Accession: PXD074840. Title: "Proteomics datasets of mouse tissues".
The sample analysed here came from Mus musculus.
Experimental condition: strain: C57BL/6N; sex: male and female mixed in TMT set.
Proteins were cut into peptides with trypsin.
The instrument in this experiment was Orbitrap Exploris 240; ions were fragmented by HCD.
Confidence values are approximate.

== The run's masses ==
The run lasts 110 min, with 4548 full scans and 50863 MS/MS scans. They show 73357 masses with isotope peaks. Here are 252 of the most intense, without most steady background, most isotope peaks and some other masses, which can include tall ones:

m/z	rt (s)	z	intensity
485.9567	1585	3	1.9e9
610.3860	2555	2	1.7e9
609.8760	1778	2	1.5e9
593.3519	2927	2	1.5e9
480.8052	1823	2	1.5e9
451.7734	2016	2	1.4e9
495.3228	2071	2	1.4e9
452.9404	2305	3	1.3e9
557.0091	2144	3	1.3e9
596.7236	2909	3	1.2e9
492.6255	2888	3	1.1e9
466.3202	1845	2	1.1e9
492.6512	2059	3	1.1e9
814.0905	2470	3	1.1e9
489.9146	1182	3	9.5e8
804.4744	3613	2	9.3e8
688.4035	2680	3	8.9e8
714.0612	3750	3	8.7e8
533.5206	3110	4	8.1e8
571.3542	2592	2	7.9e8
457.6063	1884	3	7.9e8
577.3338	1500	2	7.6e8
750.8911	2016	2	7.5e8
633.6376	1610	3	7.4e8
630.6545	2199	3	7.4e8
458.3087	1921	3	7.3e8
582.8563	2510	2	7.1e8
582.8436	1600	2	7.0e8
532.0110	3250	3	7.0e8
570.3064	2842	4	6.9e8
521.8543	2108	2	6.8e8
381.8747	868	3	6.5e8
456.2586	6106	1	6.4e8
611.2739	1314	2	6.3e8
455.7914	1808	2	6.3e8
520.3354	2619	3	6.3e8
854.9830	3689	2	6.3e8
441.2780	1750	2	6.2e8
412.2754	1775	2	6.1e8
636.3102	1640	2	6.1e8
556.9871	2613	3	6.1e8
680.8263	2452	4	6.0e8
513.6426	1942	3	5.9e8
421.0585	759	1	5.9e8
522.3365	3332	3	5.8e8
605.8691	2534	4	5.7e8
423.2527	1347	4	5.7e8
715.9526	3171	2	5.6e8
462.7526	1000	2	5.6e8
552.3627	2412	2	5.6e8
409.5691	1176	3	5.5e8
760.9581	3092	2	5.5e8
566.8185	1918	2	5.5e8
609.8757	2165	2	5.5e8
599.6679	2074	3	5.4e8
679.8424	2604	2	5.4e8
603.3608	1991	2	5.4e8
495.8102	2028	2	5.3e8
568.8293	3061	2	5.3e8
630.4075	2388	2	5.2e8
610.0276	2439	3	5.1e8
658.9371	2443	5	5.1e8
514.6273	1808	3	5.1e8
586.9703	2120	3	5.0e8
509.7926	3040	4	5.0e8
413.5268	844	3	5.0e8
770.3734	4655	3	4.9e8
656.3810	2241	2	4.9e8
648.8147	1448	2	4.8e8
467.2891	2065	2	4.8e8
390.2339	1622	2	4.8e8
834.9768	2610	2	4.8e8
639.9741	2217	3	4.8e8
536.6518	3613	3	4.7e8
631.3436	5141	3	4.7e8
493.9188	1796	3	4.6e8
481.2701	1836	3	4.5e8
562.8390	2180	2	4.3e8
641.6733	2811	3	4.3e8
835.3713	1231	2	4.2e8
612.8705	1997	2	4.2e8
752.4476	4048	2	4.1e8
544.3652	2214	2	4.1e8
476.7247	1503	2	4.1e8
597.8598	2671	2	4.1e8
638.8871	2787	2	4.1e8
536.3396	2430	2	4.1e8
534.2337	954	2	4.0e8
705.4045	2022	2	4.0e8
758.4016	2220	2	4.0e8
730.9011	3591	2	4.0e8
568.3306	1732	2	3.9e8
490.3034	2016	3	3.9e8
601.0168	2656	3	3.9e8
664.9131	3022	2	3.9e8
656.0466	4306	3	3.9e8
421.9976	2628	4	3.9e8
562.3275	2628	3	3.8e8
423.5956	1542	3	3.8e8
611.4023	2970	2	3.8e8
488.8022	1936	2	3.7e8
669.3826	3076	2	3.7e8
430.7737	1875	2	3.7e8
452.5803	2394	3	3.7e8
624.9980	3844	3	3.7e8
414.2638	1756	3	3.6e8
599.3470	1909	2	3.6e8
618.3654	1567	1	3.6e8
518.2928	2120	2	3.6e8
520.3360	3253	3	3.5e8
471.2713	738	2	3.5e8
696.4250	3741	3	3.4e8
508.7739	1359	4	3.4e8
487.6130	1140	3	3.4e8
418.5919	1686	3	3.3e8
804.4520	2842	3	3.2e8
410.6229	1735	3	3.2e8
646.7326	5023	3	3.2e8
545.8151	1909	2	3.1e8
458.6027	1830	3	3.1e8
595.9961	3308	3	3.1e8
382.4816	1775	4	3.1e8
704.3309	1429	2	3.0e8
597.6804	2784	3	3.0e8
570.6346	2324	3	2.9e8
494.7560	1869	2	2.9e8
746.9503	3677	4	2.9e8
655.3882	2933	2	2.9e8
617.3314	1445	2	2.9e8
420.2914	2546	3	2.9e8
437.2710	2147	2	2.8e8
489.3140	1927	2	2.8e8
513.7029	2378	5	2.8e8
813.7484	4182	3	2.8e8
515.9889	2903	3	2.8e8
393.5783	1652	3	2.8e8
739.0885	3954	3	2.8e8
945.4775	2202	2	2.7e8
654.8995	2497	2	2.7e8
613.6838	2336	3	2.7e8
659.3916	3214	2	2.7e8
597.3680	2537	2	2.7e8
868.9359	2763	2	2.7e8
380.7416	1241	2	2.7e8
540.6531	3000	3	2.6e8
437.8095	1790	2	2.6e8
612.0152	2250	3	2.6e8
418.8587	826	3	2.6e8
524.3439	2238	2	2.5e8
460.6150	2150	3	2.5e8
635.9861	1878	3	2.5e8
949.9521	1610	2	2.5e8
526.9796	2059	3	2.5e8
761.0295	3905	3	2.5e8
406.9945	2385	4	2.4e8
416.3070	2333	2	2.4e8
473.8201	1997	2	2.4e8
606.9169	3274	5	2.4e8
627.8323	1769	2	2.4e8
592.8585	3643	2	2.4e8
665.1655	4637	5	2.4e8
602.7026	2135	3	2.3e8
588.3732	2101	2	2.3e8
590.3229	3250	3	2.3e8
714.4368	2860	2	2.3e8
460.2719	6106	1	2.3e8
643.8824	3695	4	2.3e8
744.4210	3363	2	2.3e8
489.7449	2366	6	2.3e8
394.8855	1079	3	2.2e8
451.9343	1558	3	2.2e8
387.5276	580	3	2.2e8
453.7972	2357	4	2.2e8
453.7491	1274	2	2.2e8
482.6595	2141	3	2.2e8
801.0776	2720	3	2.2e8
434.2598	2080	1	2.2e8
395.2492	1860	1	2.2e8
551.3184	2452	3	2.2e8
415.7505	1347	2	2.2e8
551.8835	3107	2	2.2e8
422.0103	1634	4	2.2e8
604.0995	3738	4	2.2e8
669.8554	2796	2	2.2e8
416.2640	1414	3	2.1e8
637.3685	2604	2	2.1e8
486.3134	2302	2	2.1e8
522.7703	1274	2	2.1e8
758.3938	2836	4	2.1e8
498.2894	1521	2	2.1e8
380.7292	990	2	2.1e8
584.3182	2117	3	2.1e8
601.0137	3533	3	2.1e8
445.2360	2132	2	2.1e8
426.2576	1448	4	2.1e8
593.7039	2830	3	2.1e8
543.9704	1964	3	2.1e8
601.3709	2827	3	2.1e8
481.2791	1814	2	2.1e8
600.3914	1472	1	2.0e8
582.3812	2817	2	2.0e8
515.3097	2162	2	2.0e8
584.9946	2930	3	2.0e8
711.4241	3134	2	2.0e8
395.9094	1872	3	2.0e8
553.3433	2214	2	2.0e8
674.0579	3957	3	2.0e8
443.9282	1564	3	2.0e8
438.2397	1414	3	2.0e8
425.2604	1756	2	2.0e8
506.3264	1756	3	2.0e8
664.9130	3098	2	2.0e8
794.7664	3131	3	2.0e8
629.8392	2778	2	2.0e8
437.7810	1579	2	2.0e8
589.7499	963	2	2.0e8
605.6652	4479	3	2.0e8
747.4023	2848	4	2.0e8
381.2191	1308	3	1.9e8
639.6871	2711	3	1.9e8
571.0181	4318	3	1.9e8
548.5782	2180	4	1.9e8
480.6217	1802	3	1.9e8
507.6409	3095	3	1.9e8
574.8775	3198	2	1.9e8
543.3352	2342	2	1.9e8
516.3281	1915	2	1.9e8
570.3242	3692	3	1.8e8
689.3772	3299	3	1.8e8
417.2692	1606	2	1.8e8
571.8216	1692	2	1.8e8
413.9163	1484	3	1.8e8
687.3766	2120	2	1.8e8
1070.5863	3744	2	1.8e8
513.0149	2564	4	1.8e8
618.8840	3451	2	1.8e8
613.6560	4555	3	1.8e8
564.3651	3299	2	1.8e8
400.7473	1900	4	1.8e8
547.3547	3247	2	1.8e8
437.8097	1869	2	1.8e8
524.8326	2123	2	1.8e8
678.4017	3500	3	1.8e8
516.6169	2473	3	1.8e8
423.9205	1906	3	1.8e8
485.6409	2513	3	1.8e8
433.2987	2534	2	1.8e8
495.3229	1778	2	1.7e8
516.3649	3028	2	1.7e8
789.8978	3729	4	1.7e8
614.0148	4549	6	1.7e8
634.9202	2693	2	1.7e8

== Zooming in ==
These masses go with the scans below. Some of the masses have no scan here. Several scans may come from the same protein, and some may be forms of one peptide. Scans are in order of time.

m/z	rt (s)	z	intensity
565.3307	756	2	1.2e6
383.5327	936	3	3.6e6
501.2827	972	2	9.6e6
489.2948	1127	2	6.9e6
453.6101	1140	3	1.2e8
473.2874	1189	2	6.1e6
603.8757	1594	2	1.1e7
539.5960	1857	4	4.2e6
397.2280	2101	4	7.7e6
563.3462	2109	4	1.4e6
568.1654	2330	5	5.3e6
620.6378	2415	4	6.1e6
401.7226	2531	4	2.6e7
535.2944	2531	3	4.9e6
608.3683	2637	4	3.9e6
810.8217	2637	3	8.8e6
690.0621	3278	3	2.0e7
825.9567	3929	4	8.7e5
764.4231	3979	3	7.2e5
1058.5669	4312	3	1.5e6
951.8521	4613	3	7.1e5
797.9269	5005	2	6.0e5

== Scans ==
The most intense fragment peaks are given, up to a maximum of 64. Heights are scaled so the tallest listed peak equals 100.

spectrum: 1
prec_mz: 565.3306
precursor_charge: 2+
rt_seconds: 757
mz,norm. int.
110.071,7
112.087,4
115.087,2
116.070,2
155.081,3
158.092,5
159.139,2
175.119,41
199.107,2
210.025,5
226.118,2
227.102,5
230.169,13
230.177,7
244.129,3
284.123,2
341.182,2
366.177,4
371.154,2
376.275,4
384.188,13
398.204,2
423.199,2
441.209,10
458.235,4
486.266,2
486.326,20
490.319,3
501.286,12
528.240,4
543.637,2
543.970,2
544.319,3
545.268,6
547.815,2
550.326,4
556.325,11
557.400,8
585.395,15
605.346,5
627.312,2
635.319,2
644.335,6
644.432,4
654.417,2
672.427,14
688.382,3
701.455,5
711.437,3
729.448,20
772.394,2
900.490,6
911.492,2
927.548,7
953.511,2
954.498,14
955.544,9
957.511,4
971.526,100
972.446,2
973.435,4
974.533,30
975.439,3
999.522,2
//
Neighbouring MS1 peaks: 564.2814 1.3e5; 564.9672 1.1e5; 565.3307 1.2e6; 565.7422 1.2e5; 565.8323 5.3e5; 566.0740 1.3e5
Top candidate: K(tmt)QVSGPER
Conf.: 55%
Competing matches: (tmt)-KQVSGPER (35%)
These differ only in where the modification sits.
Source protein: Alpha-crystallin B chain (Cryab, P23927)
Fragment annotation for the first candidate:
m/z 112.087: imm. R-NH3
m/z 158.092: y1-NH3
m/z 175.119: y1
m/z 226.118: internal VSG-H2O
m/z 230.169: whole tag
m/z 244.129: internal VSG
m/z 284.123: internal GPE
m/z 341.182: internal VSGP
m/z 371.154: internal SGPE
m/z 384.188: y3-NH3
m/z 441.209: y4-NH3
m/z 458.235: y4
m/z 486.326: b2
m/z 528.240: y5-NH3
m/z 545.268: y5
m/z 556.325: parent-H2O²⁺
m/z 557.400: a3
m/z 585.395: b3
m/z 627.312: y6-NH3
m/z 644.335: y6
m/z 644.432: a4
m/z 654.417: b4-H2O
m/z 672.427: b4
m/z 701.455: a5
m/z 711.437: b5-H2O
m/z 729.448: b5
m/z 772.394: y7
m/z 927.548: a7
m/z 955.544: b7

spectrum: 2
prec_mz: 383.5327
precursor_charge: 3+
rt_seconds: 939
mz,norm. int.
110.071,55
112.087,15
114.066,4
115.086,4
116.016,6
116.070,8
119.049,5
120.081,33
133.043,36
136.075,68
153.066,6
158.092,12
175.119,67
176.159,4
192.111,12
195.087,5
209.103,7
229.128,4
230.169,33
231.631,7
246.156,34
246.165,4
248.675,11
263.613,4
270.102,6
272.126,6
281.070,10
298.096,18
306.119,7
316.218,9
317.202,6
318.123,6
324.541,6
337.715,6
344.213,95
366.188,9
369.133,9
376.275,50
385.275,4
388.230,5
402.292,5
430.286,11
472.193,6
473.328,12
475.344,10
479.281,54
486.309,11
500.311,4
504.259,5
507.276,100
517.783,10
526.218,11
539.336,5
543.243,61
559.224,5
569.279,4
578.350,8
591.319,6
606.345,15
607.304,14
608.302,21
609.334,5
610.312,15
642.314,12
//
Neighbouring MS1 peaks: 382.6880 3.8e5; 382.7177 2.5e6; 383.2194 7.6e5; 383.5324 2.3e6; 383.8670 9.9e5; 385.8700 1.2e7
Top candidate: (tmt)-NYVC(cam)HAR
Conf.: 99%
Source protein: Interleukin-1 receptor accessory protein (Il1rap, Q61730)
Fragment annotation:
m/z 110.071: imm. H
m/z 112.087: imm. R-NH3
m/z 133.043: imm. C(cam)
m/z 136.075: imm. Y
m/z 158.092: y1-NH3
m/z 175.119: y1
m/z 192.111: y3²⁺
m/z 209.103: internal HA
m/z 229.128: y2-NH3
m/z 230.169: whole tag
m/z 246.156: y2
m/z 263.613: y4-NH3²⁺
m/z 270.102: internal C(cam)H-CO
m/z 272.126: y4²⁺
m/z 298.096: internal C(cam)H
m/z 316.218: a1
m/z 344.213: b1
m/z 366.188: y3-NH3
m/z 369.133: internal C(cam)HA
m/z 479.281: a2
m/z 507.276: b2
m/z 526.218: y4-NH3
m/z 543.243: y4
m/z 578.350: a3
m/z 606.345: b3
m/z 642.314: y5

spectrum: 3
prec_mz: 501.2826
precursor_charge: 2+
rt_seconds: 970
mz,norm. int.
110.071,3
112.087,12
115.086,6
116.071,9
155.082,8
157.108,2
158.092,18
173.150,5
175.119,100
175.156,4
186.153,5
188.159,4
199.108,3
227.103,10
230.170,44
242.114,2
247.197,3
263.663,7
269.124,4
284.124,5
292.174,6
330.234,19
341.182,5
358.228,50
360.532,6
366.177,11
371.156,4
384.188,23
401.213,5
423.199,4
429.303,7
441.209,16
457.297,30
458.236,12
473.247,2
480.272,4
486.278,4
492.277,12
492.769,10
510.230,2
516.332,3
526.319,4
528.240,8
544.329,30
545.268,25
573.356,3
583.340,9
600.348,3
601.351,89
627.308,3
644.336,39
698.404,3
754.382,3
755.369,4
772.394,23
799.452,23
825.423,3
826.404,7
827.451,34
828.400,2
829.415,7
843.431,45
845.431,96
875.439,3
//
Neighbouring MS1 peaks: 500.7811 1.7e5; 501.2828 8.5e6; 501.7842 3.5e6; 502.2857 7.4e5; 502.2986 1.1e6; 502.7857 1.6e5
Top candidate: (tmt)-QVSGPER
Conf.: 99%
Source protein: Alpha-crystallin B chain (Cryab, P23927)
Fragment annotation:
m/z 112.087: imm. R-NH3
m/z 155.082: internal GP
m/z 157.108: y1-H2O
m/z 158.092: y1-NH3
m/z 175.119: y1
m/z 199.108: internal PE-CO
m/z 227.103: internal PE
m/z 230.170: whole tag
m/z 242.114: internal SGP
m/z 284.124: internal GPE
m/z 330.234: a1
m/z 341.182: internal VSGP
m/z 358.228: b1
m/z 371.156: internal SGPE
m/z 384.188: y3-NH3
m/z 401.213: y3
m/z 429.303: a2
m/z 441.209: y4-NH3
m/z 457.297: b2
m/z 458.236: y4
m/z 492.277: parent-H2O²⁺
m/z 492.769: parent-NH3²⁺
m/z 516.332: a3
m/z 526.319: b3-H2O
m/z 528.240: y5-NH3
m/z 544.329: b3
m/z 545.268: y5
m/z 573.356: a4
m/z 583.340: b4-H2O
m/z 601.351: b4
m/z 627.308: y6-NH3
m/z 644.336: y6
m/z 698.404: b5
m/z 799.452: a6
m/z 827.451: b6

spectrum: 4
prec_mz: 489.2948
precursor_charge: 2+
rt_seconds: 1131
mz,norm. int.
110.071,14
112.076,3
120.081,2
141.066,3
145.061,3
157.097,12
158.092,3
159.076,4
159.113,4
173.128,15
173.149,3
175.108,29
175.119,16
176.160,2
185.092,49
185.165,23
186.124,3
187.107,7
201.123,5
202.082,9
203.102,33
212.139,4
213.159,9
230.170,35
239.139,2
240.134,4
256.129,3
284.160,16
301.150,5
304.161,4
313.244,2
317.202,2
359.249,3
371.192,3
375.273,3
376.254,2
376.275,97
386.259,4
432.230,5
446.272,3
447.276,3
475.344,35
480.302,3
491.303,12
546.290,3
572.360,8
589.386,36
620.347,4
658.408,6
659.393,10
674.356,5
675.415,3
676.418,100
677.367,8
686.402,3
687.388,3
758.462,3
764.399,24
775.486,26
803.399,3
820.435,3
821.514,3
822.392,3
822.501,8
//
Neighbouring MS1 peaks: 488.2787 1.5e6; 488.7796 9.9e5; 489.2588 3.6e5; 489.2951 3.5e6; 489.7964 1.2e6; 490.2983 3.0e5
Top candidate: TTVSNVK(tmt)
Conf.: 99%
Source protein: Glutathione peroxidase 3 (Gpx3, P46412)
Fragment annotation:
m/z 159.113: internal VS-CO
m/z 173.128: internal TV-CO
m/z 175.108: a2
m/z 185.092: b2-H2O
m/z 187.107: internal VS
m/z 201.123: internal TV
m/z 202.082: internal SN
m/z 203.102: b2
m/z 230.170: whole tag
m/z 284.160: b3-H2O
m/z 301.150: internal VSN
m/z 359.249: y1-NH3
m/z 371.192: b4-H2O
m/z 376.275: y1
m/z 475.344: y2
m/z 572.360: y3-NH3
m/z 589.386: y3
m/z 658.408: y4-H2O
m/z 659.393: y4-NH3
m/z 676.418: y4
m/z 758.462: y5-NH3
m/z 775.486: y5

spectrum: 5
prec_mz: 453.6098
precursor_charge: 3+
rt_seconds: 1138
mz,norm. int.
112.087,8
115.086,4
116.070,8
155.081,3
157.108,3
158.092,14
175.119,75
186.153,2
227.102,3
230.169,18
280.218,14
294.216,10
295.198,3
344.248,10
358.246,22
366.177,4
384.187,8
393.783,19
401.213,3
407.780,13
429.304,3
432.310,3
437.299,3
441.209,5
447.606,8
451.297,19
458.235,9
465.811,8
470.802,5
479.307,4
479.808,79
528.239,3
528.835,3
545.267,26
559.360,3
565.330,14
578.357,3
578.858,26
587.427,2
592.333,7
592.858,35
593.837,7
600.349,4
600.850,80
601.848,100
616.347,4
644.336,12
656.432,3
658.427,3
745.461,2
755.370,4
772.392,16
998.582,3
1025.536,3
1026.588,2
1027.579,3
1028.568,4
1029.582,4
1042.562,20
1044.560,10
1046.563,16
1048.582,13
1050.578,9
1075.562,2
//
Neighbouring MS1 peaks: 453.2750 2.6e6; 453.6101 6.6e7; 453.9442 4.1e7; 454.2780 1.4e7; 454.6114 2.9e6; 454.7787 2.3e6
Compared with scan 3, this peptide measures about 357.26 Da heavier. Shared peaks include that scan's y1, y3, y4, y5 and y6.
Top candidate: (tmt)-K(tmt)QVSGPER
Conf.: 99%
Source protein: Alpha-crystallin B chain (Cryab, P23927)
Fragment annotation:
m/z 112.087: imm. R-NH3
m/z 155.081: internal GP
m/z 157.108: y1-H2O
m/z 158.092: y1-NH3
m/z 175.119: y1
m/z 227.102: internal PE
m/z 230.169: whole tag
m/z 294.216: b1²⁺
m/z 358.246: b2²⁺
m/z 384.187: y3-NH3
m/z 401.213: y3
m/z 407.780: b3²⁺
m/z 441.209: y4-NH3
m/z 447.606: parent-H2O³⁺
m/z 451.297: b4²⁺
m/z 458.235: y4
m/z 470.802: b5-H2O²⁺
m/z 479.808: b5²⁺
m/z 528.239: y5-NH3
m/z 545.267: y5
m/z 587.427: b1
m/z 592.858: b7²⁺
m/z 644.336: y6
m/z 755.370: y7-NH3
m/z 772.392: y7

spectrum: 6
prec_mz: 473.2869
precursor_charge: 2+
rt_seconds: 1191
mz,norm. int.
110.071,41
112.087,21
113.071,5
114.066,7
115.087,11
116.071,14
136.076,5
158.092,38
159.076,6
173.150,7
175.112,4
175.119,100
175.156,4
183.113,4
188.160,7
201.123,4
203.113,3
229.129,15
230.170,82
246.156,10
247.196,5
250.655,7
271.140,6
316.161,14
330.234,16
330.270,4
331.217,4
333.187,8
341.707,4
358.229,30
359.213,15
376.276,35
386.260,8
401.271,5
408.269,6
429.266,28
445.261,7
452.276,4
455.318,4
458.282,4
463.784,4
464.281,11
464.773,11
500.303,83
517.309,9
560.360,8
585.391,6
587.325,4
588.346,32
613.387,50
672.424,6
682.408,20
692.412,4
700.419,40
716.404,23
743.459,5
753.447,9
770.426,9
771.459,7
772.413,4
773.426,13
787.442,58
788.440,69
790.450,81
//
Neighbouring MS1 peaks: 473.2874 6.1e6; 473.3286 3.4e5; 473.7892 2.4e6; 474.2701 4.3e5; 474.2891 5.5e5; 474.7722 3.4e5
Top candidate: (tmt)-QAALSAR
Conf.: 99%
Source protein: Glutathione peroxidase 3 (Gpx3, P46412)
Fragment annotation:
m/z 112.087: imm. R-NH3
m/z 158.092: y1-NH3
m/z 159.076: internal SA
m/z 175.119: y1
m/z 183.113: internal LS-H2O
m/z 201.123: internal LS
m/z 229.129: y2-NH3
m/z 230.170: whole tag
m/z 246.156: y2
m/z 316.161: y3-NH3
m/z 330.234: a1
m/z 333.187: y3
m/z 358.229: b1
m/z 401.271: a2
m/z 429.266: b2
m/z 464.281: parent-H2O²⁺
m/z 464.773: parent-NH3²⁺
m/z 500.303: b3
m/z 517.309: y5
m/z 585.391: a4
m/z 588.346: y6
m/z 613.387: b4
m/z 672.424: a5
m/z 682.408: b5-H2O
m/z 700.419: b5
m/z 743.459: a6
m/z 753.447: b6-H2O
m/z 771.459: b6

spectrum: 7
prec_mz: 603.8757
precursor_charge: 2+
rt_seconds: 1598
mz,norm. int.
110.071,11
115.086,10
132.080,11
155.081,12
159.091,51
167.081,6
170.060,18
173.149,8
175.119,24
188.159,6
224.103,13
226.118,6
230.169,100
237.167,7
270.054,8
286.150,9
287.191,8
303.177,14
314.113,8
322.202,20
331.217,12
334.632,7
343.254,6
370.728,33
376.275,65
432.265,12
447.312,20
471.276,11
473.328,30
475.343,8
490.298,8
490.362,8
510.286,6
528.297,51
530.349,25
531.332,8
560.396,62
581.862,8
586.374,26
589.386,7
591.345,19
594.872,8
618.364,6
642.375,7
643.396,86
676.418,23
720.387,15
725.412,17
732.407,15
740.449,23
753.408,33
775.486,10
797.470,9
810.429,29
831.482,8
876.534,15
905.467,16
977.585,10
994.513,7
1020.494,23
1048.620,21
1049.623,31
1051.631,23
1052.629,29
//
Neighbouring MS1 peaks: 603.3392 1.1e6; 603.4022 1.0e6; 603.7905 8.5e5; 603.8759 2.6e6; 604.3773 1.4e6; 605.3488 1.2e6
Compared with scan 4, the neutral mass is about 229.16 Da heavier. The peaks in common include scan 4's y1, y2, y3, y4 and y5. Shifted by that mass: that scan's b2 to 432.265.
Top candidate: (tmt)-TTVSNVK(tmt)
Conf.: 99%
Source protein: Glutathione peroxidase 3 (Gpx3, P46412)
Fragment annotation:
m/z 230.169: whole tag
m/z 331.217: b1
m/z 376.275: y1
m/z 432.265: b2
m/z 475.343: y2
m/z 531.332: b3
m/z 589.386: y3
m/z 594.872: parent-H2O²⁺
m/z 618.364: b4
m/z 676.418: y4
m/z 732.407: b5
m/z 775.486: y5
m/z 831.482: b6
m/z 876.534: y6

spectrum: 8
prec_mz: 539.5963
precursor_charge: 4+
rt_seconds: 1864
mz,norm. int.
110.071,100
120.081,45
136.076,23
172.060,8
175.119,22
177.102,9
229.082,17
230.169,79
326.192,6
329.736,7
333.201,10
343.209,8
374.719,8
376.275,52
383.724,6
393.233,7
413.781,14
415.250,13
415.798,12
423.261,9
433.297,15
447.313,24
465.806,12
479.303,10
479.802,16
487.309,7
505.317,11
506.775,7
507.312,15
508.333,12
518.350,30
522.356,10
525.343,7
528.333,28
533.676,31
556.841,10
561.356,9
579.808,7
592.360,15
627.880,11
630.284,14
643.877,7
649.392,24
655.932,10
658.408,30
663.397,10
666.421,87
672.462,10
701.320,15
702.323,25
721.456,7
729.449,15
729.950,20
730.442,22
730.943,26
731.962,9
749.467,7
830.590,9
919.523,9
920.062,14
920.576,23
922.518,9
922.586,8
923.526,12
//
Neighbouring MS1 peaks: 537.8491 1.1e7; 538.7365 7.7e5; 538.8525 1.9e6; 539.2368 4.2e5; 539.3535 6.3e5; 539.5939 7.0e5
Top candidate: (tmt)-EEK(tmt)PAVAAAPK(tmt)K(tmt)
Conf.: 90%
Source protein: Alpha-crystallin B chain (Cryab, P23927)
Fragment annotation:
m/z 230.169: whole tag
m/z 376.275: y1
m/z 415.798: y3²⁺
m/z 423.261: b3²⁺
m/z 507.312: b5²⁺
m/z 522.356: y6²⁺
m/z 556.841: b6²⁺
m/z 592.360: b7²⁺
m/z 627.880: b8²⁺
m/z 655.932: y9²⁺
m/z 663.397: b9²⁺
m/z 830.590: y3

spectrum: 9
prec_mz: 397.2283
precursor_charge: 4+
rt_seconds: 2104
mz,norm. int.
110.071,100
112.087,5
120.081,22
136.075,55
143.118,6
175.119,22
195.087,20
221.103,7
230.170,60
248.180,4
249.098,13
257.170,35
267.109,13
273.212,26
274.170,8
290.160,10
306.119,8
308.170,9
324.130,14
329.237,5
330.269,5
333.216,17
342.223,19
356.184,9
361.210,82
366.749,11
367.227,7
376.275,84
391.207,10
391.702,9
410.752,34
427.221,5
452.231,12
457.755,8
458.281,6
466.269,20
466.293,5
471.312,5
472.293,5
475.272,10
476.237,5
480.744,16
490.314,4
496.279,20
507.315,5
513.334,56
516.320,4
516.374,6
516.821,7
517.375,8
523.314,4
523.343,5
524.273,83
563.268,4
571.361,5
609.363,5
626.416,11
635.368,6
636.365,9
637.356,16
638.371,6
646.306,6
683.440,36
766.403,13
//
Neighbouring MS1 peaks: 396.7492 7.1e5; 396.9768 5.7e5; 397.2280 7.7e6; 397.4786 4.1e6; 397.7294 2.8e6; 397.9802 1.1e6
Top candidate: (tmt)-MYIEHGIHK(tmt)
Conf.: 99%
Source protein: Interleukin-1 receptor accessory protein (Il1rap, Q61730)
Fragment annotation:
m/z 110.071: imm. H
m/z 136.075: imm. Y
m/z 195.087: internal HG
m/z 230.170: whole tag
m/z 249.098: internal EH-H2O
m/z 257.170: y2²⁺
m/z 267.109: internal EH
m/z 274.170: y5³⁺
m/z 306.119: internal EHG-H2O
m/z 308.170: internal HGI
m/z 324.130: internal EHG
m/z 333.216: a1
m/z 342.223: y4²⁺
m/z 361.210: b1
m/z 376.275: y1
m/z 410.752: y5²⁺
m/z 452.231: b5²⁺
m/z 466.269: y6-H2O²⁺
m/z 475.272: y6²⁺
m/z 480.744: b6²⁺
m/z 496.279: a2
m/z 513.334: y2
m/z 524.273: b2
m/z 609.363: a3
m/z 626.416: y3
m/z 637.356: b3
m/z 683.440: y4
m/z 766.403: b4

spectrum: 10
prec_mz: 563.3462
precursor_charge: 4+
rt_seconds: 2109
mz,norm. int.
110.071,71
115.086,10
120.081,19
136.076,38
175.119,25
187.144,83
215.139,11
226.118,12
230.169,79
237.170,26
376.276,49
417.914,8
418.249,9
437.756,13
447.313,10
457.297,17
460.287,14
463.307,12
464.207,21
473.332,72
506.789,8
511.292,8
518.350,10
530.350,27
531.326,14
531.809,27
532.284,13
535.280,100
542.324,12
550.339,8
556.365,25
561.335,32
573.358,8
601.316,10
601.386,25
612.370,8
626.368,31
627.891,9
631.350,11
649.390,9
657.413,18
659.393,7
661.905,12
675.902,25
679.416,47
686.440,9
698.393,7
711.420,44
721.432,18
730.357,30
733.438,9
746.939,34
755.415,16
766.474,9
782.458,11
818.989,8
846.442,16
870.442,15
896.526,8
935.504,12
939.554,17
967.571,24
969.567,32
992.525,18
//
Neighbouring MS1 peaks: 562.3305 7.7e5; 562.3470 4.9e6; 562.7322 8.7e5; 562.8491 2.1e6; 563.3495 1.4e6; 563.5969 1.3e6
Top candidate: TIPITREEK(tmt)PAVAAAPK(tmt)
Conf.: 55%
Source protein: Alpha-crystallin B chain (Cryab, P23927), if the peptide is right
Fragment annotation:
m/z 187.144: a2
m/z 215.139: b2
m/z 230.169: whole tag
m/z 237.170: y2²⁺
m/z 376.276: y1
m/z 473.332: y2
m/z 649.390: b9²⁺
m/z 679.416: y15³⁺
m/z 686.440: y5
m/z 733.438: b11²⁺

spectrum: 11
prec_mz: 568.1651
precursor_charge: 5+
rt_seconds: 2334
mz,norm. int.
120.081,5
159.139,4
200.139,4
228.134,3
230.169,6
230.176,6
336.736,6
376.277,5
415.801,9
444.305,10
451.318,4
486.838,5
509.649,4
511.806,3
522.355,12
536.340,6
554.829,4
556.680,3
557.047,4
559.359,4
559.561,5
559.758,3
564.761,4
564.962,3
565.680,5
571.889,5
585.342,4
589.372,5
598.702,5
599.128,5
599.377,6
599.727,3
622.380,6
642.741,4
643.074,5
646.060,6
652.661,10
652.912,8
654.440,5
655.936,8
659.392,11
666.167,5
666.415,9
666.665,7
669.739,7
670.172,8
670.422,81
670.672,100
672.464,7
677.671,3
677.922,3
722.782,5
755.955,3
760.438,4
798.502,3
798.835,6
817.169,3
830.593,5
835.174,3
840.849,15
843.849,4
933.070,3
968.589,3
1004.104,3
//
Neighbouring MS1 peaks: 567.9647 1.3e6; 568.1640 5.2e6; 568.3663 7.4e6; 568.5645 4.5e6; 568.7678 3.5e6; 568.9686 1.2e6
Against scan 8, this peptide measures about 681.43 Da heavier. Shared peaks include that scan's y1, y3, y3²⁺, y6²⁺ and y9²⁺. Shifted by that mass, divided by the ion's charge: that scan's b7²⁺ to 933.070 (b13²⁺ here), b8²⁺ to 968.589 (b14²⁺ here), b9²⁺ to 1004.104 (b15²⁺ here).
Top candidate: (tmt)-TIPITREEK(tmt)PAVAAAPK(tmt)K(tmt)
Conf.: 90%
Source protein: Alpha-crystallin B chain (Cryab, P23927)
Fragment annotation:
m/z 230.169: whole tag
m/z 376.277: y1
m/z 415.801: y3²⁺
m/z 444.305: b2
m/z 451.318: y4²⁺
m/z 486.838: y5²⁺
m/z 509.649: b9³⁺
m/z 522.355: y6²⁺
m/z 564.761: parent-NH3⁵⁺
m/z 564.962: parent-NH3⁵⁺+i
m/z 565.680: b11³⁺
m/z 571.889: y7²⁺
m/z 585.342: b8²⁺
m/z 598.702: b12³⁺
m/z 599.727: y11³⁺
m/z 622.380: b13³⁺
m/z 642.741: y12³⁺
m/z 643.074: y12³⁺+i
m/z 646.060: b14³⁺
m/z 654.440: b4
m/z 655.936: y9²⁺
m/z 669.739: b15³⁺
m/z 798.502: y16³⁺
m/z 798.835: y16³⁺+i
m/z 830.593: y3
m/z 933.070: b13²⁺
m/z 968.589: b14²⁺
m/z 1004.104: b15²⁺

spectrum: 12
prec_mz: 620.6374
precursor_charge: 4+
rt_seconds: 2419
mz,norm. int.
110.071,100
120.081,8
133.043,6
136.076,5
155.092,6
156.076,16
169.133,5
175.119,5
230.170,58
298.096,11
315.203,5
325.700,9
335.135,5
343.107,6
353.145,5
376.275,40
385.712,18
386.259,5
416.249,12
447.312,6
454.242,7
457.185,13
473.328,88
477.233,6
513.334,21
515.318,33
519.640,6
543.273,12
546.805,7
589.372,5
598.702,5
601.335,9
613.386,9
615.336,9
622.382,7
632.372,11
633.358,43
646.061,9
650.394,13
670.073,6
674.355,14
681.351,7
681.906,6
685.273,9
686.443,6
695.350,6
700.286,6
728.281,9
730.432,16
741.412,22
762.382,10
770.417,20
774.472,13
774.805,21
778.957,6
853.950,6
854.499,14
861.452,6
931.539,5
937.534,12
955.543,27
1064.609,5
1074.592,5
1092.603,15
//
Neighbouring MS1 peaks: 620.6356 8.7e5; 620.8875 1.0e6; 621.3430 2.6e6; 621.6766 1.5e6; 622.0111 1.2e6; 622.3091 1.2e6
Compared with scan 11, this peptide measures about 357.27 Da lighter. Recurring here: that scan's b12³⁺, b13³⁺, b14³⁺ and y1. Moved by the same mass: that scan's y3 to 473.328 (y2 here).
Top candidate: (tmt)-TIPITREEK(tmt)PAVAAAPK(tmt)
Conf.: 90%
Source protein: Alpha-crystallin B chain (Cryab, P23927)
Fragment annotation:
m/z 230.170: whole tag
m/z 376.275: y1
m/z 473.328: y2
m/z 598.702: b12³⁺
m/z 622.382: b13³⁺
m/z 646.061: b14³⁺
m/z 686.443: y5
Probably mixed in: (tmt)-WVPEITHHC(cam)PK(tmt) (3+, m/z 621.34): b2 515.318, y3 633.358, b4 741.412, y4 770.417, b5 854.499, b6 955.543, b7 1092.603

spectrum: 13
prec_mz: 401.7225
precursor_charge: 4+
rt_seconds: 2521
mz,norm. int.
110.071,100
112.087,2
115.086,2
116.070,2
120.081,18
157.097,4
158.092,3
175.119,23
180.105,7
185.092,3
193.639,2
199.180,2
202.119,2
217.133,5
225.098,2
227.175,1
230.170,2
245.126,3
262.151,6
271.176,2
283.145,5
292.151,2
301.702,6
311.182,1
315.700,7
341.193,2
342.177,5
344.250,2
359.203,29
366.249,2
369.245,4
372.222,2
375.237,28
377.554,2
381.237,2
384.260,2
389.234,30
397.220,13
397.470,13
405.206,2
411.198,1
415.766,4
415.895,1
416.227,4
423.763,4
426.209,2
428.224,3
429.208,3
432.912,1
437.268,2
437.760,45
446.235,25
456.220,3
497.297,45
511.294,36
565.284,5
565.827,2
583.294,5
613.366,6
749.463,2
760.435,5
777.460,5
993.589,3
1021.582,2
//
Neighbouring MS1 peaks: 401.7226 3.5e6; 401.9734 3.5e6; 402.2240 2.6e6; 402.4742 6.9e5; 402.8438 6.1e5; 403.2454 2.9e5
Top candidate: (tmt)-RPFFPFHSPSR
Conf.: 99%
Source protein: Alpha-crystallin B chain (Cryab, P23927)
Fragment annotation:
m/z 110.071: imm. H
m/z 112.087: imm. R-NH3
m/z 120.081: imm. F
m/z 157.097: internal SP-CO
m/z 158.092: y1-NH3
m/z 175.119: y1
m/z 180.105: y3²⁺
m/z 185.092: internal SP
m/z 193.639: b1²⁺
m/z 225.098: internal HS
m/z 230.170: whole tag
m/z 245.126: y2-NH3
m/z 262.151: y2
m/z 283.145: y5-H2O²⁺
m/z 292.151: y5²⁺
m/z 315.700: b3²⁺
m/z 341.193: y3-H2O
m/z 342.177: y3-NH3
m/z 359.203: y3
m/z 389.234: b4²⁺
m/z 397.220: parent-H2O⁴⁺
m/z 397.470: parent-NH3⁴⁺
m/z 405.206: y7-H2O²⁺
m/z 415.895: b8³⁺
m/z 428.224: y4-H2O
m/z 429.208: y4-NH3
m/z 437.760: b5²⁺
m/z 446.235: y4
m/z 511.294: b6²⁺
m/z 565.284: y5-H2O
m/z 583.294: y5
m/z 613.366: b3-NH3
m/z 749.463: a4
m/z 760.435: b4-NH3
m/z 777.460: b4
m/z 993.589: a6
m/z 1021.582: b6

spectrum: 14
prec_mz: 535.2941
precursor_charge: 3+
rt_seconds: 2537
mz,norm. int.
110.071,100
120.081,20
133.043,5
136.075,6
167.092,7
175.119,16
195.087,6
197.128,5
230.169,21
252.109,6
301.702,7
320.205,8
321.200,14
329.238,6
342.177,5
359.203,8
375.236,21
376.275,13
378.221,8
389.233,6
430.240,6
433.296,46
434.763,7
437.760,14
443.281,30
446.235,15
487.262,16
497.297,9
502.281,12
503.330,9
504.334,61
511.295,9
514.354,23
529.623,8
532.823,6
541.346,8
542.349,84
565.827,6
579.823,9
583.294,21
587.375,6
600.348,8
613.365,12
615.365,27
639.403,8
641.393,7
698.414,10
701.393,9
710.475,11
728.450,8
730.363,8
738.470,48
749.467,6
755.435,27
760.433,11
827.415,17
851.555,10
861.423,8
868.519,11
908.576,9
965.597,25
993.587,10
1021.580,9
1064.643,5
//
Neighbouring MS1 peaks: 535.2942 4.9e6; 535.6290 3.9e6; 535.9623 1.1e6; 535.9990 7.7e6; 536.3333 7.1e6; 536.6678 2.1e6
The same neutral mass as scan 13, at another charge and at about the same time. Recurring here: scan 13's b4²⁺, b5²⁺, b6, b6²⁺, y1, y3, y4 and y5.
Top candidate: (tmt)-RPFFPFHSPSR
Conf.: 99%
Source protein: Alpha-crystallin B chain (Cryab, P23927)
Fragment annotation:
m/z 110.071: imm. H
m/z 120.081: imm. F
m/z 175.119: y1
m/z 230.169: whole tag
m/z 342.177: y3-NH3
m/z 359.203: y3
m/z 389.233: b4²⁺
m/z 437.760: b5²⁺
m/z 446.235: y4
m/z 511.295: b6²⁺
m/z 529.623: parent-NH3³⁺
m/z 579.823: b7²⁺
m/z 583.294: y5
m/z 613.365: b3-NH3
m/z 730.363: y6
m/z 760.433: b4-NH3
m/z 827.415: y7
m/z 993.587: a6
m/z 1021.580: b6
Probably mixed in: (tmt)-VNVPVIGGHAGK(tmt) (3+, m/z 536.00): y1 376.275, y2 433.296, b2 443.281, y3 504.334, b3 542.349, b4 639.403, y4 641.393, y5 698.414, b5 738.470, y6 755.435, b6 851.555, y7 868.519, b7 908.576, b8 965.597, y9 1064.643

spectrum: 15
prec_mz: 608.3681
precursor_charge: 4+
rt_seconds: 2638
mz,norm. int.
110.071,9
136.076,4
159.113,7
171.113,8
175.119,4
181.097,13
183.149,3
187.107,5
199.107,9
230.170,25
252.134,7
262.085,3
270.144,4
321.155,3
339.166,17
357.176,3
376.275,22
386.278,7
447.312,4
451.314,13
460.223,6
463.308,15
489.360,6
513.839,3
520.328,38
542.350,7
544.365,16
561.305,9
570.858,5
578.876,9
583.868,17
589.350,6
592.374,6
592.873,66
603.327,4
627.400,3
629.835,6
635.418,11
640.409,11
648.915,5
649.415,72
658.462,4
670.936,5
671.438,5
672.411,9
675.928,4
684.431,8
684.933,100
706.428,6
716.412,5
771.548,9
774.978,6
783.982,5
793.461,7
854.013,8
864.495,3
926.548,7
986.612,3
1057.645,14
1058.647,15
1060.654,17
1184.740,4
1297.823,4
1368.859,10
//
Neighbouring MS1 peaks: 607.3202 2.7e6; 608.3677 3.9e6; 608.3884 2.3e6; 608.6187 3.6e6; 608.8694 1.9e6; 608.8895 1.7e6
Top candidate: (tmt)-AK(tmt)IPGTGTLAPTASVSGSK(tmt)
Conf.: 99%
Source protein: Reticulon-2 (Rtn2, O70622)
Fragment annotation:
m/z 159.113: internal SV-CO
m/z 171.113: internal PT-CO
m/z 181.097: internal PT-H2O
m/z 187.107: internal SV
m/z 199.107: internal PT
m/z 230.170: whole tag
m/z 252.134: internal APT-H2O
m/z 270.144: internal APT
m/z 357.176: internal PTAS
m/z 376.275: y1
m/z 386.278: b3²⁺
m/z 463.308: y2
m/z 513.839: b6²⁺
m/z 520.328: y3
m/z 542.350: b7²⁺
m/z 583.868: b8-H2O²⁺
m/z 589.350: y4-H2O
m/z 592.873: b8²⁺
m/z 640.409: b9-H2O²⁺
m/z 649.415: b9²⁺
m/z 658.462: b2
m/z 675.928: b10-H2O²⁺
m/z 684.933: b10²⁺
m/z 706.428: y5
m/z 771.548: b3
m/z 774.978: b12-H2O²⁺
m/z 783.982: b12²⁺
m/z 793.461: y6
m/z 854.013: b14-H2O²⁺
m/z 864.495: y7
m/z 1184.740: b8
m/z 1297.823: b9
m/z 1368.859: b10

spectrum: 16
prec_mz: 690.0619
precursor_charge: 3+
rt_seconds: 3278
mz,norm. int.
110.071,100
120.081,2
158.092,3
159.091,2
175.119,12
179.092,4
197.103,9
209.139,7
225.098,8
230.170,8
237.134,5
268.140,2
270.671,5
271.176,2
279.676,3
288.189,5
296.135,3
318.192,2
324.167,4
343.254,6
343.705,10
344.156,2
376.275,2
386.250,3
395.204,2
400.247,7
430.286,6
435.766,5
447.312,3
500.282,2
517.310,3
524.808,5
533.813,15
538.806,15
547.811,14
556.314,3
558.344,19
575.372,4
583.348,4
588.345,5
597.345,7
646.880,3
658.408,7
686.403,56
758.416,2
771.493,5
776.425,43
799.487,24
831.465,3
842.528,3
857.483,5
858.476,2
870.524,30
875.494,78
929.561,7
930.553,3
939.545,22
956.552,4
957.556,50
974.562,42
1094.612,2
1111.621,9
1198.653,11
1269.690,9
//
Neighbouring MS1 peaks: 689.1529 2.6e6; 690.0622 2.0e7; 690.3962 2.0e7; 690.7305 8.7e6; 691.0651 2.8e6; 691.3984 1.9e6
Top candidate: (tmt)-LSQQIASHVVSTATQLR
Conf.: 99%
Source protein: Reticulon-2 (Rtn2, O70622)
Fragment annotation:
m/z 110.071: imm. H
m/z 158.092: y1-NH3
m/z 175.119: y1
m/z 197.103: internal SH-CO
m/z 209.139: internal HV-CO
m/z 225.098: internal SH
m/z 230.170: whole tag
m/z 237.134: internal HV
m/z 271.176: y2-NH3
m/z 296.135: internal ASH
m/z 324.167: internal SHV
m/z 343.254: b1
m/z 344.156: internal SQQ
m/z 395.204: internal ASHV
m/z 430.286: b2
m/z 500.282: y4-NH3
m/z 517.310: y4
m/z 538.806: b8-H2O²⁺
m/z 547.811: b8²⁺
m/z 556.314: y10²⁺
m/z 558.344: b3
m/z 588.345: y5
m/z 597.345: b9²⁺
m/z 646.880: b10²⁺
m/z 658.408: a4
m/z 686.403: b4
m/z 758.416: y7-H2O
m/z 771.493: a5
m/z 776.425: y7
m/z 799.487: b5
m/z 842.528: a6
m/z 857.483: y8-H2O
m/z 870.524: b6
m/z 875.494: y8
m/z 929.561: a7
m/z 939.545: b7-H2O
m/z 956.552: y9-H2O
m/z 957.556: b7
m/z 974.562: y9
m/z 1094.612: b8
m/z 1111.621: y10
m/z 1198.653: y11
m/z 1269.690: y12

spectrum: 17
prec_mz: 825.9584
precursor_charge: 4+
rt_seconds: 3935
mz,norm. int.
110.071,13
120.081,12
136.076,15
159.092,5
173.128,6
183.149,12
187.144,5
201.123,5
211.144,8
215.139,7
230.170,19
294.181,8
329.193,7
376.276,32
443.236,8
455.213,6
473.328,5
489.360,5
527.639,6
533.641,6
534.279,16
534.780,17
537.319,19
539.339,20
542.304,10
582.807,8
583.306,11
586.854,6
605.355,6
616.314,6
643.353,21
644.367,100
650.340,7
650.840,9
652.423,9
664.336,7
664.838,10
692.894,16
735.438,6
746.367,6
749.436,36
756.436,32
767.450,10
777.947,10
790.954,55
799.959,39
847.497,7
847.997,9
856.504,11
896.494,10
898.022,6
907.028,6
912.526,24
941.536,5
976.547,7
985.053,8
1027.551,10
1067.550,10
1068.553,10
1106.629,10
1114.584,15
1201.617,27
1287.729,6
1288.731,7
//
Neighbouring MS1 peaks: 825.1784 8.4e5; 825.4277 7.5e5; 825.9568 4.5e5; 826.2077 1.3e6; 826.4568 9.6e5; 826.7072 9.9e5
Top candidate: (tmt)-KYRIPADVDPLTITSSLSSDGVLTVNGPR
Conf.: 75%
Competing matches: K(tmt)YRIPADVDPLTITSSLSSDGVLTVNGPR (20%)
These differ only in where the modification sits.
Source protein: Alpha-crystallin B chain (Cryab, P23927)
Fragment annotation for the first candidate:
m/z 136.076: imm. Y
m/z 173.128: internal SL-CO
m/z 183.149: internal IP-CO
m/z 187.144: internal LT-CO
m/z 201.123: internal SL
m/z 211.144: internal IP
m/z 215.139: internal LT
m/z 230.170: whole tag
m/z 329.193: y3
m/z 443.236: y4
m/z 533.641: b12³⁺
m/z 537.319: b7²⁺
m/z 542.304: y5
m/z 586.854: b8²⁺
m/z 643.353: y6
m/z 644.367: b9²⁺
m/z 692.894: b10²⁺
m/z 749.436: b11²⁺
m/z 756.436: y7
m/z 790.954: b12-H2O²⁺
m/z 799.959: b12²⁺
m/z 847.497: b13-H2O²⁺
m/z 847.997: b13-H2O²⁺+i
m/z 856.504: b13²⁺
m/z 898.022: b14-H2O²⁺
m/z 907.028: b14²⁺
m/z 912.526: y9
m/z 941.536: b15-H2O²⁺
m/z 985.053: b16-H2O²⁺
m/z 1027.551: y10
m/z 1114.584: y11
m/z 1201.617: y12
m/z 1287.729: b9
m/z 1288.731: b9+i

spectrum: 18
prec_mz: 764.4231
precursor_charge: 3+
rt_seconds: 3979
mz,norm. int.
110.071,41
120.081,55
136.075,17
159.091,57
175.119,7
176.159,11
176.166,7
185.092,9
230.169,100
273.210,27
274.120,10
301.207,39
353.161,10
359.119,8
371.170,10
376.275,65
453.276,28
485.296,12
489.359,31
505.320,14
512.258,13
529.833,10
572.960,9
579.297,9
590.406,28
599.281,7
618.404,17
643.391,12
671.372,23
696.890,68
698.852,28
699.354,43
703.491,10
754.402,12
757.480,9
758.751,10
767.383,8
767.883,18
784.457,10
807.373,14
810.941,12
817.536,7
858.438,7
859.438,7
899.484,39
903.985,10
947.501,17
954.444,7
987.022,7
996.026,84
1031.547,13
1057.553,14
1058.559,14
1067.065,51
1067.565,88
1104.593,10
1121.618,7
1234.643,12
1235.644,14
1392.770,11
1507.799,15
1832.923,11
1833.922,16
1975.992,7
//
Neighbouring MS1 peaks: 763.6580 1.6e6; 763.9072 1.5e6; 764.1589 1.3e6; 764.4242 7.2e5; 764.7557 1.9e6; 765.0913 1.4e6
Top candidate: (tmt)-APSWIDTGLSEMRLEK(tmt)
Conf.: 99%
Source protein: Alpha-crystallin B chain (Cryab, P23927)
Fragment annotation:
m/z 159.091: imm. W
m/z 185.092: internal PS
m/z 230.169: whole tag
m/z 273.210: a1
m/z 274.120: internal SW
m/z 301.207: b1
m/z 353.161: internal PSW-H2O
m/z 371.170: internal PSW
m/z 376.275: y1
m/z 453.276: y5²⁺
m/z 485.296: b3
m/z 505.320: y2
m/z 599.281: internal PSWID
m/z 618.404: y3
m/z 671.372: b4
m/z 696.890: y10²⁺
m/z 754.402: y11²⁺
m/z 757.480: y4-NH3
m/z 758.751: parent-NH3³⁺
m/z 784.457: b5
m/z 810.941: y12²⁺
m/z 899.484: b6
m/z 903.985: y13²⁺
m/z 947.501: y14²⁺
m/z 987.022: y15-H2O²⁺
m/z 996.026: y15²⁺
m/z 1057.553: b8
m/z 1058.559: b8+i
m/z 1104.593: y7-NH3
m/z 1121.618: y7
m/z 1392.770: y10
m/z 1507.799: y11

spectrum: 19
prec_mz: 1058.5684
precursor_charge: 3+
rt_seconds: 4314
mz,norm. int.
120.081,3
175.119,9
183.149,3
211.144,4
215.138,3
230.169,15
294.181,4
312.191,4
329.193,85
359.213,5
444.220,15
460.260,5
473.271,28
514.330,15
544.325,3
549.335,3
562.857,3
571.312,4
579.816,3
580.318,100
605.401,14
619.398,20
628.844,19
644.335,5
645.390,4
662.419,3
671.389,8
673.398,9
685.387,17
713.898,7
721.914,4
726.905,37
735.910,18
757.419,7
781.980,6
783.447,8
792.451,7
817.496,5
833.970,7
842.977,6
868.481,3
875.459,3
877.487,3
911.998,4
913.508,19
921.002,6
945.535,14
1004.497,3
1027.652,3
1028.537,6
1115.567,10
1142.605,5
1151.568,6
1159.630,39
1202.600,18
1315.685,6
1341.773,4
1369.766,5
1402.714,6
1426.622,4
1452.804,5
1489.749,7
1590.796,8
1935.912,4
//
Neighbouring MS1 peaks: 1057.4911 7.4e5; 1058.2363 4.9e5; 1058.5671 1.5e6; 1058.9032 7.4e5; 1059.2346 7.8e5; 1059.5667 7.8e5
Top candidate: (tmt)-YRIPADVDPLTITSSLSSDGVLTVN(deam)GPR
Conf.: 99%
Source protein: Alpha-crystallin B chain (Cryab, P23927)
Fragment annotation:
m/z 175.119: y1
m/z 183.149: internal IP-CO
m/z 211.144: internal IP
m/z 215.138: internal LT
m/z 230.169: whole tag
m/z 294.181: internal PLT-H2O
m/z 312.191: internal PLT
m/z 329.193: y3
m/z 444.220: y4
m/z 473.271: b6²⁺
m/z 549.335: b2
m/z 571.312: b8-H2O²⁺
m/z 580.318: b8²⁺
m/z 628.844: b9²⁺
m/z 644.335: y6
m/z 645.390: b3-NH3
m/z 662.419: b3
m/z 685.387: b10²⁺
m/z 726.905: b11-H2O²⁺
m/z 735.910: b11²⁺
m/z 757.419: y7
m/z 783.447: b12-H2O²⁺
m/z 792.451: b12²⁺
m/z 833.970: b13-H2O²⁺
m/z 842.977: b13²⁺
m/z 877.487: b14-H2O²⁺
m/z 913.508: y9
m/z 921.002: b15-H2O²⁺
m/z 945.535: b6
m/z 1028.537: y10
m/z 1115.567: y11
m/z 1142.605: b8-NH3
m/z 1159.630: b8
m/z 1202.600: y12
m/z 1315.685: y13
m/z 1341.773: a10
m/z 1369.766: b10
m/z 1402.714: y14
m/z 1452.804: b11-H2O
m/z 1489.749: y15
m/z 1590.796: y16

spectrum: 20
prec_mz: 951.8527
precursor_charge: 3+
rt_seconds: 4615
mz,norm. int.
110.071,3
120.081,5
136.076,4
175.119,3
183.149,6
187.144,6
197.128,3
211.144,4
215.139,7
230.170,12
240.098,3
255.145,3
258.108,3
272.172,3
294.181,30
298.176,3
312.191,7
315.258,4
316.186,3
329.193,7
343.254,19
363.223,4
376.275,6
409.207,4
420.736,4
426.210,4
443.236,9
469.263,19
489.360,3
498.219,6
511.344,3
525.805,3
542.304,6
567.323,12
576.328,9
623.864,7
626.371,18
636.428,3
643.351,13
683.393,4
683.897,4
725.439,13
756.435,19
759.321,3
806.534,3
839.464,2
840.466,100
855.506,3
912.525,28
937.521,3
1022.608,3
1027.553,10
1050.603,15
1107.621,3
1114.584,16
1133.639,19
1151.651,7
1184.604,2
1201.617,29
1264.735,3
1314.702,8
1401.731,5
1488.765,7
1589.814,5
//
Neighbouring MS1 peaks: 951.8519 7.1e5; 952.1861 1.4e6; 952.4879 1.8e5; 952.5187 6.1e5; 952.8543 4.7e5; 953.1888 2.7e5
Top candidate: (tmt)-IPADVDPLTITSSLSSDGVLTVNGPR
Conf.: 99%
Source protein: Alpha-crystallin B chain (Cryab, P23927)
Fragment annotation:
m/z 175.119: y1
m/z 183.149: internal PL-CO
m/z 187.144: internal LT-CO
m/z 197.128: internal LT-H2O
m/z 211.144: internal PL
m/z 215.139: internal LT
m/z 230.170: whole tag
m/z 255.145: y2-NH3
m/z 272.172: y2
m/z 294.181: internal PLT-H2O
m/z 298.176: internal TIT-H2O
m/z 312.191: internal PLT
m/z 315.258: a1
m/z 316.186: internal TIT
m/z 329.193: y3
m/z 343.254: b1
m/z 426.210: y4-NH3
m/z 443.236: y4
m/z 498.219: internal PADVD
m/z 511.344: b3
m/z 542.304: y5
m/z 626.371: b4
m/z 643.351: y6
m/z 725.439: b5
m/z 756.435: y7
m/z 840.466: b6
m/z 855.506: y8
m/z 912.525: y9
m/z 937.521: b7
m/z 1022.608: a8
m/z 1027.553: y10
m/z 1050.603: b8
m/z 1114.584: y11
m/z 1133.639: b9-H2O
m/z 1151.651: b9
m/z 1201.617: y12
m/z 1264.735: b10
m/z 1314.702: y13
m/z 1401.731: y14
m/z 1488.765: y15
m/z 1589.814: y16

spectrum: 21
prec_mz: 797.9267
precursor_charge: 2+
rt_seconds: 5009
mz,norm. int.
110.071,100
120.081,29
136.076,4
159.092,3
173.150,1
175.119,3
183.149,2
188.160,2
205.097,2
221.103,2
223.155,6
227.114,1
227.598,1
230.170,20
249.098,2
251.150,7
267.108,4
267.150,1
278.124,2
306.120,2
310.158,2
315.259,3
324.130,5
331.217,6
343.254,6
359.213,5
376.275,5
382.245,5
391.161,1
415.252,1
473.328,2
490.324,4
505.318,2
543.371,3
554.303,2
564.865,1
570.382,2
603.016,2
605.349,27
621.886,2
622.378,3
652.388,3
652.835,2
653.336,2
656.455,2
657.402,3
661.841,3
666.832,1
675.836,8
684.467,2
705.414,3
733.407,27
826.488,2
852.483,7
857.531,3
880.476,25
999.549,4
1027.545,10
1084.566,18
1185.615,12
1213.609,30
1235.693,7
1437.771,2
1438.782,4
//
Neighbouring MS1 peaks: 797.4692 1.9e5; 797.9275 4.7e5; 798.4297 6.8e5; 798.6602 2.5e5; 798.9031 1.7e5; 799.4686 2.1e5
Top candidate: (tmt)-LFDQFFGEHLL
Conf.: 99%
Source protein: Alpha-crystallin B chain (Cryab, P23927)
Fragment annotation:
m/z 110.071: imm. H
m/z 120.081: imm. F
m/z 205.097: internal FG
m/z 223.155: internal HL-CO
m/z 230.170: whole tag
m/z 249.098: internal EH-H2O
m/z 251.150: internal HL
m/z 267.108: internal EH
m/z 306.120: internal GEH-H2O
m/z 315.259: a1
m/z 324.130: internal GEH
m/z 343.254: b1
m/z 382.245: y3
m/z 391.161: internal FDQ
m/z 490.324: b2
m/z 605.349: b3
m/z 666.832: b9-H2O²⁺
m/z 675.836: b9²⁺
m/z 705.414: a4
m/z 733.407: b4
m/z 852.483: a5
m/z 880.476: b5
m/z 999.549: a6
m/z 1027.545: b6
m/z 1084.566: b7
m/z 1185.615: a8
m/z 1213.609: b8

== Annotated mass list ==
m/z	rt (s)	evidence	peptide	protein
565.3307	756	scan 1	K(tmt)QVSGPER (site uncertain)	Cryab
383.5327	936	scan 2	(tmt)-NYVC(cam)HAR	Il1rap
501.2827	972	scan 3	(tmt)-QVSGPER	Cryab
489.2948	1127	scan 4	TTVSNVK(tmt)	Gpx3
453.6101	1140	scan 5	(tmt)-K(tmt)QVSGPER	Cryab
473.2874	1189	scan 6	(tmt)-QAALSAR	Gpx3
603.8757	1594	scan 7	(tmt)-TTVSNVK(tmt)	Gpx3
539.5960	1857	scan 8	(tmt)-EEK(tmt)PAVAAAPK(tmt)K(tmt)	Cryab
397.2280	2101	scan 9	(tmt)-MYIEHGIHK(tmt)	Il1rap
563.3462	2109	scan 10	TIPITREEK(tmt)PAVAAAPK(tmt) (uncertain)	Cryab, if the peptide is right
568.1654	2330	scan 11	(tmt)-TIPITREEK(tmt)PAVAAAPK(tmt)K(tmt)	Cryab
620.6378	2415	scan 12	(tmt)-TIPITREEK(tmt)PAVAAAPK(tmt)	Cryab
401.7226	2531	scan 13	(tmt)-RPFFPFHSPSR	Cryab
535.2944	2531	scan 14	(tmt)-RPFFPFHSPSR	Cryab
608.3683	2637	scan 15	(tmt)-AK(tmt)IPGTGTLAPTASVSGSK(tmt)	Rtn2
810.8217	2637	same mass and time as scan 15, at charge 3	(tmt)-AK(tmt)IPGTGTLAPTASVSGSK(tmt)	Rtn2
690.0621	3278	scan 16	(tmt)-LSQQIASHVVSTATQLR	Rtn2
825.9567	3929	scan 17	(tmt)-KYRIPADVDPLTITSSLSSDGVLTVNGPR (site uncertain)	Cryab
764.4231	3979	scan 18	(tmt)-APSWIDTGLSEMRLEK(tmt)	Cryab
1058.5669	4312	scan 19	(tmt)-YRIPADVDPLTITSSLSSDGVLTVN(deam)GPR	Cryab
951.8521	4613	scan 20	(tmt)-IPADVDPLTITSSLSSDGVLTVNGPR	Cryab
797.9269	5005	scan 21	(tmt)-LFDQFFGEHLL	Cryab

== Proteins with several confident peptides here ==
- Scans 1, 3, 5, 8, 11, 12, 13, 14, 17, 18, 19, 20 and 21: 11 peptides of Alpha-crystallin B chain (Cryab, P23927). These scans cover residues 12-33, 57-72 and 121-175 of its 175 residues. Scan 10 may belong here too.
- Scans 2 and 9: 2 peptides of Interleukin-1 receptor accessory protein (Il1rap, Q61730). These scans cover residues 149-157 and 329-335 of its 570 residues.
- Scans 4, 6 and 7: 2 peptides of Glutathione peroxidase 3 (Gpx3, P46412). These scans cover residues 202-208 and 218-224 of its 226 residues.
- Scans 15 and 16: 2 peptides of Reticulon-2 (Rtn2, O70622). These scans cover residues 358-374 and 449-467 of its 471 residues.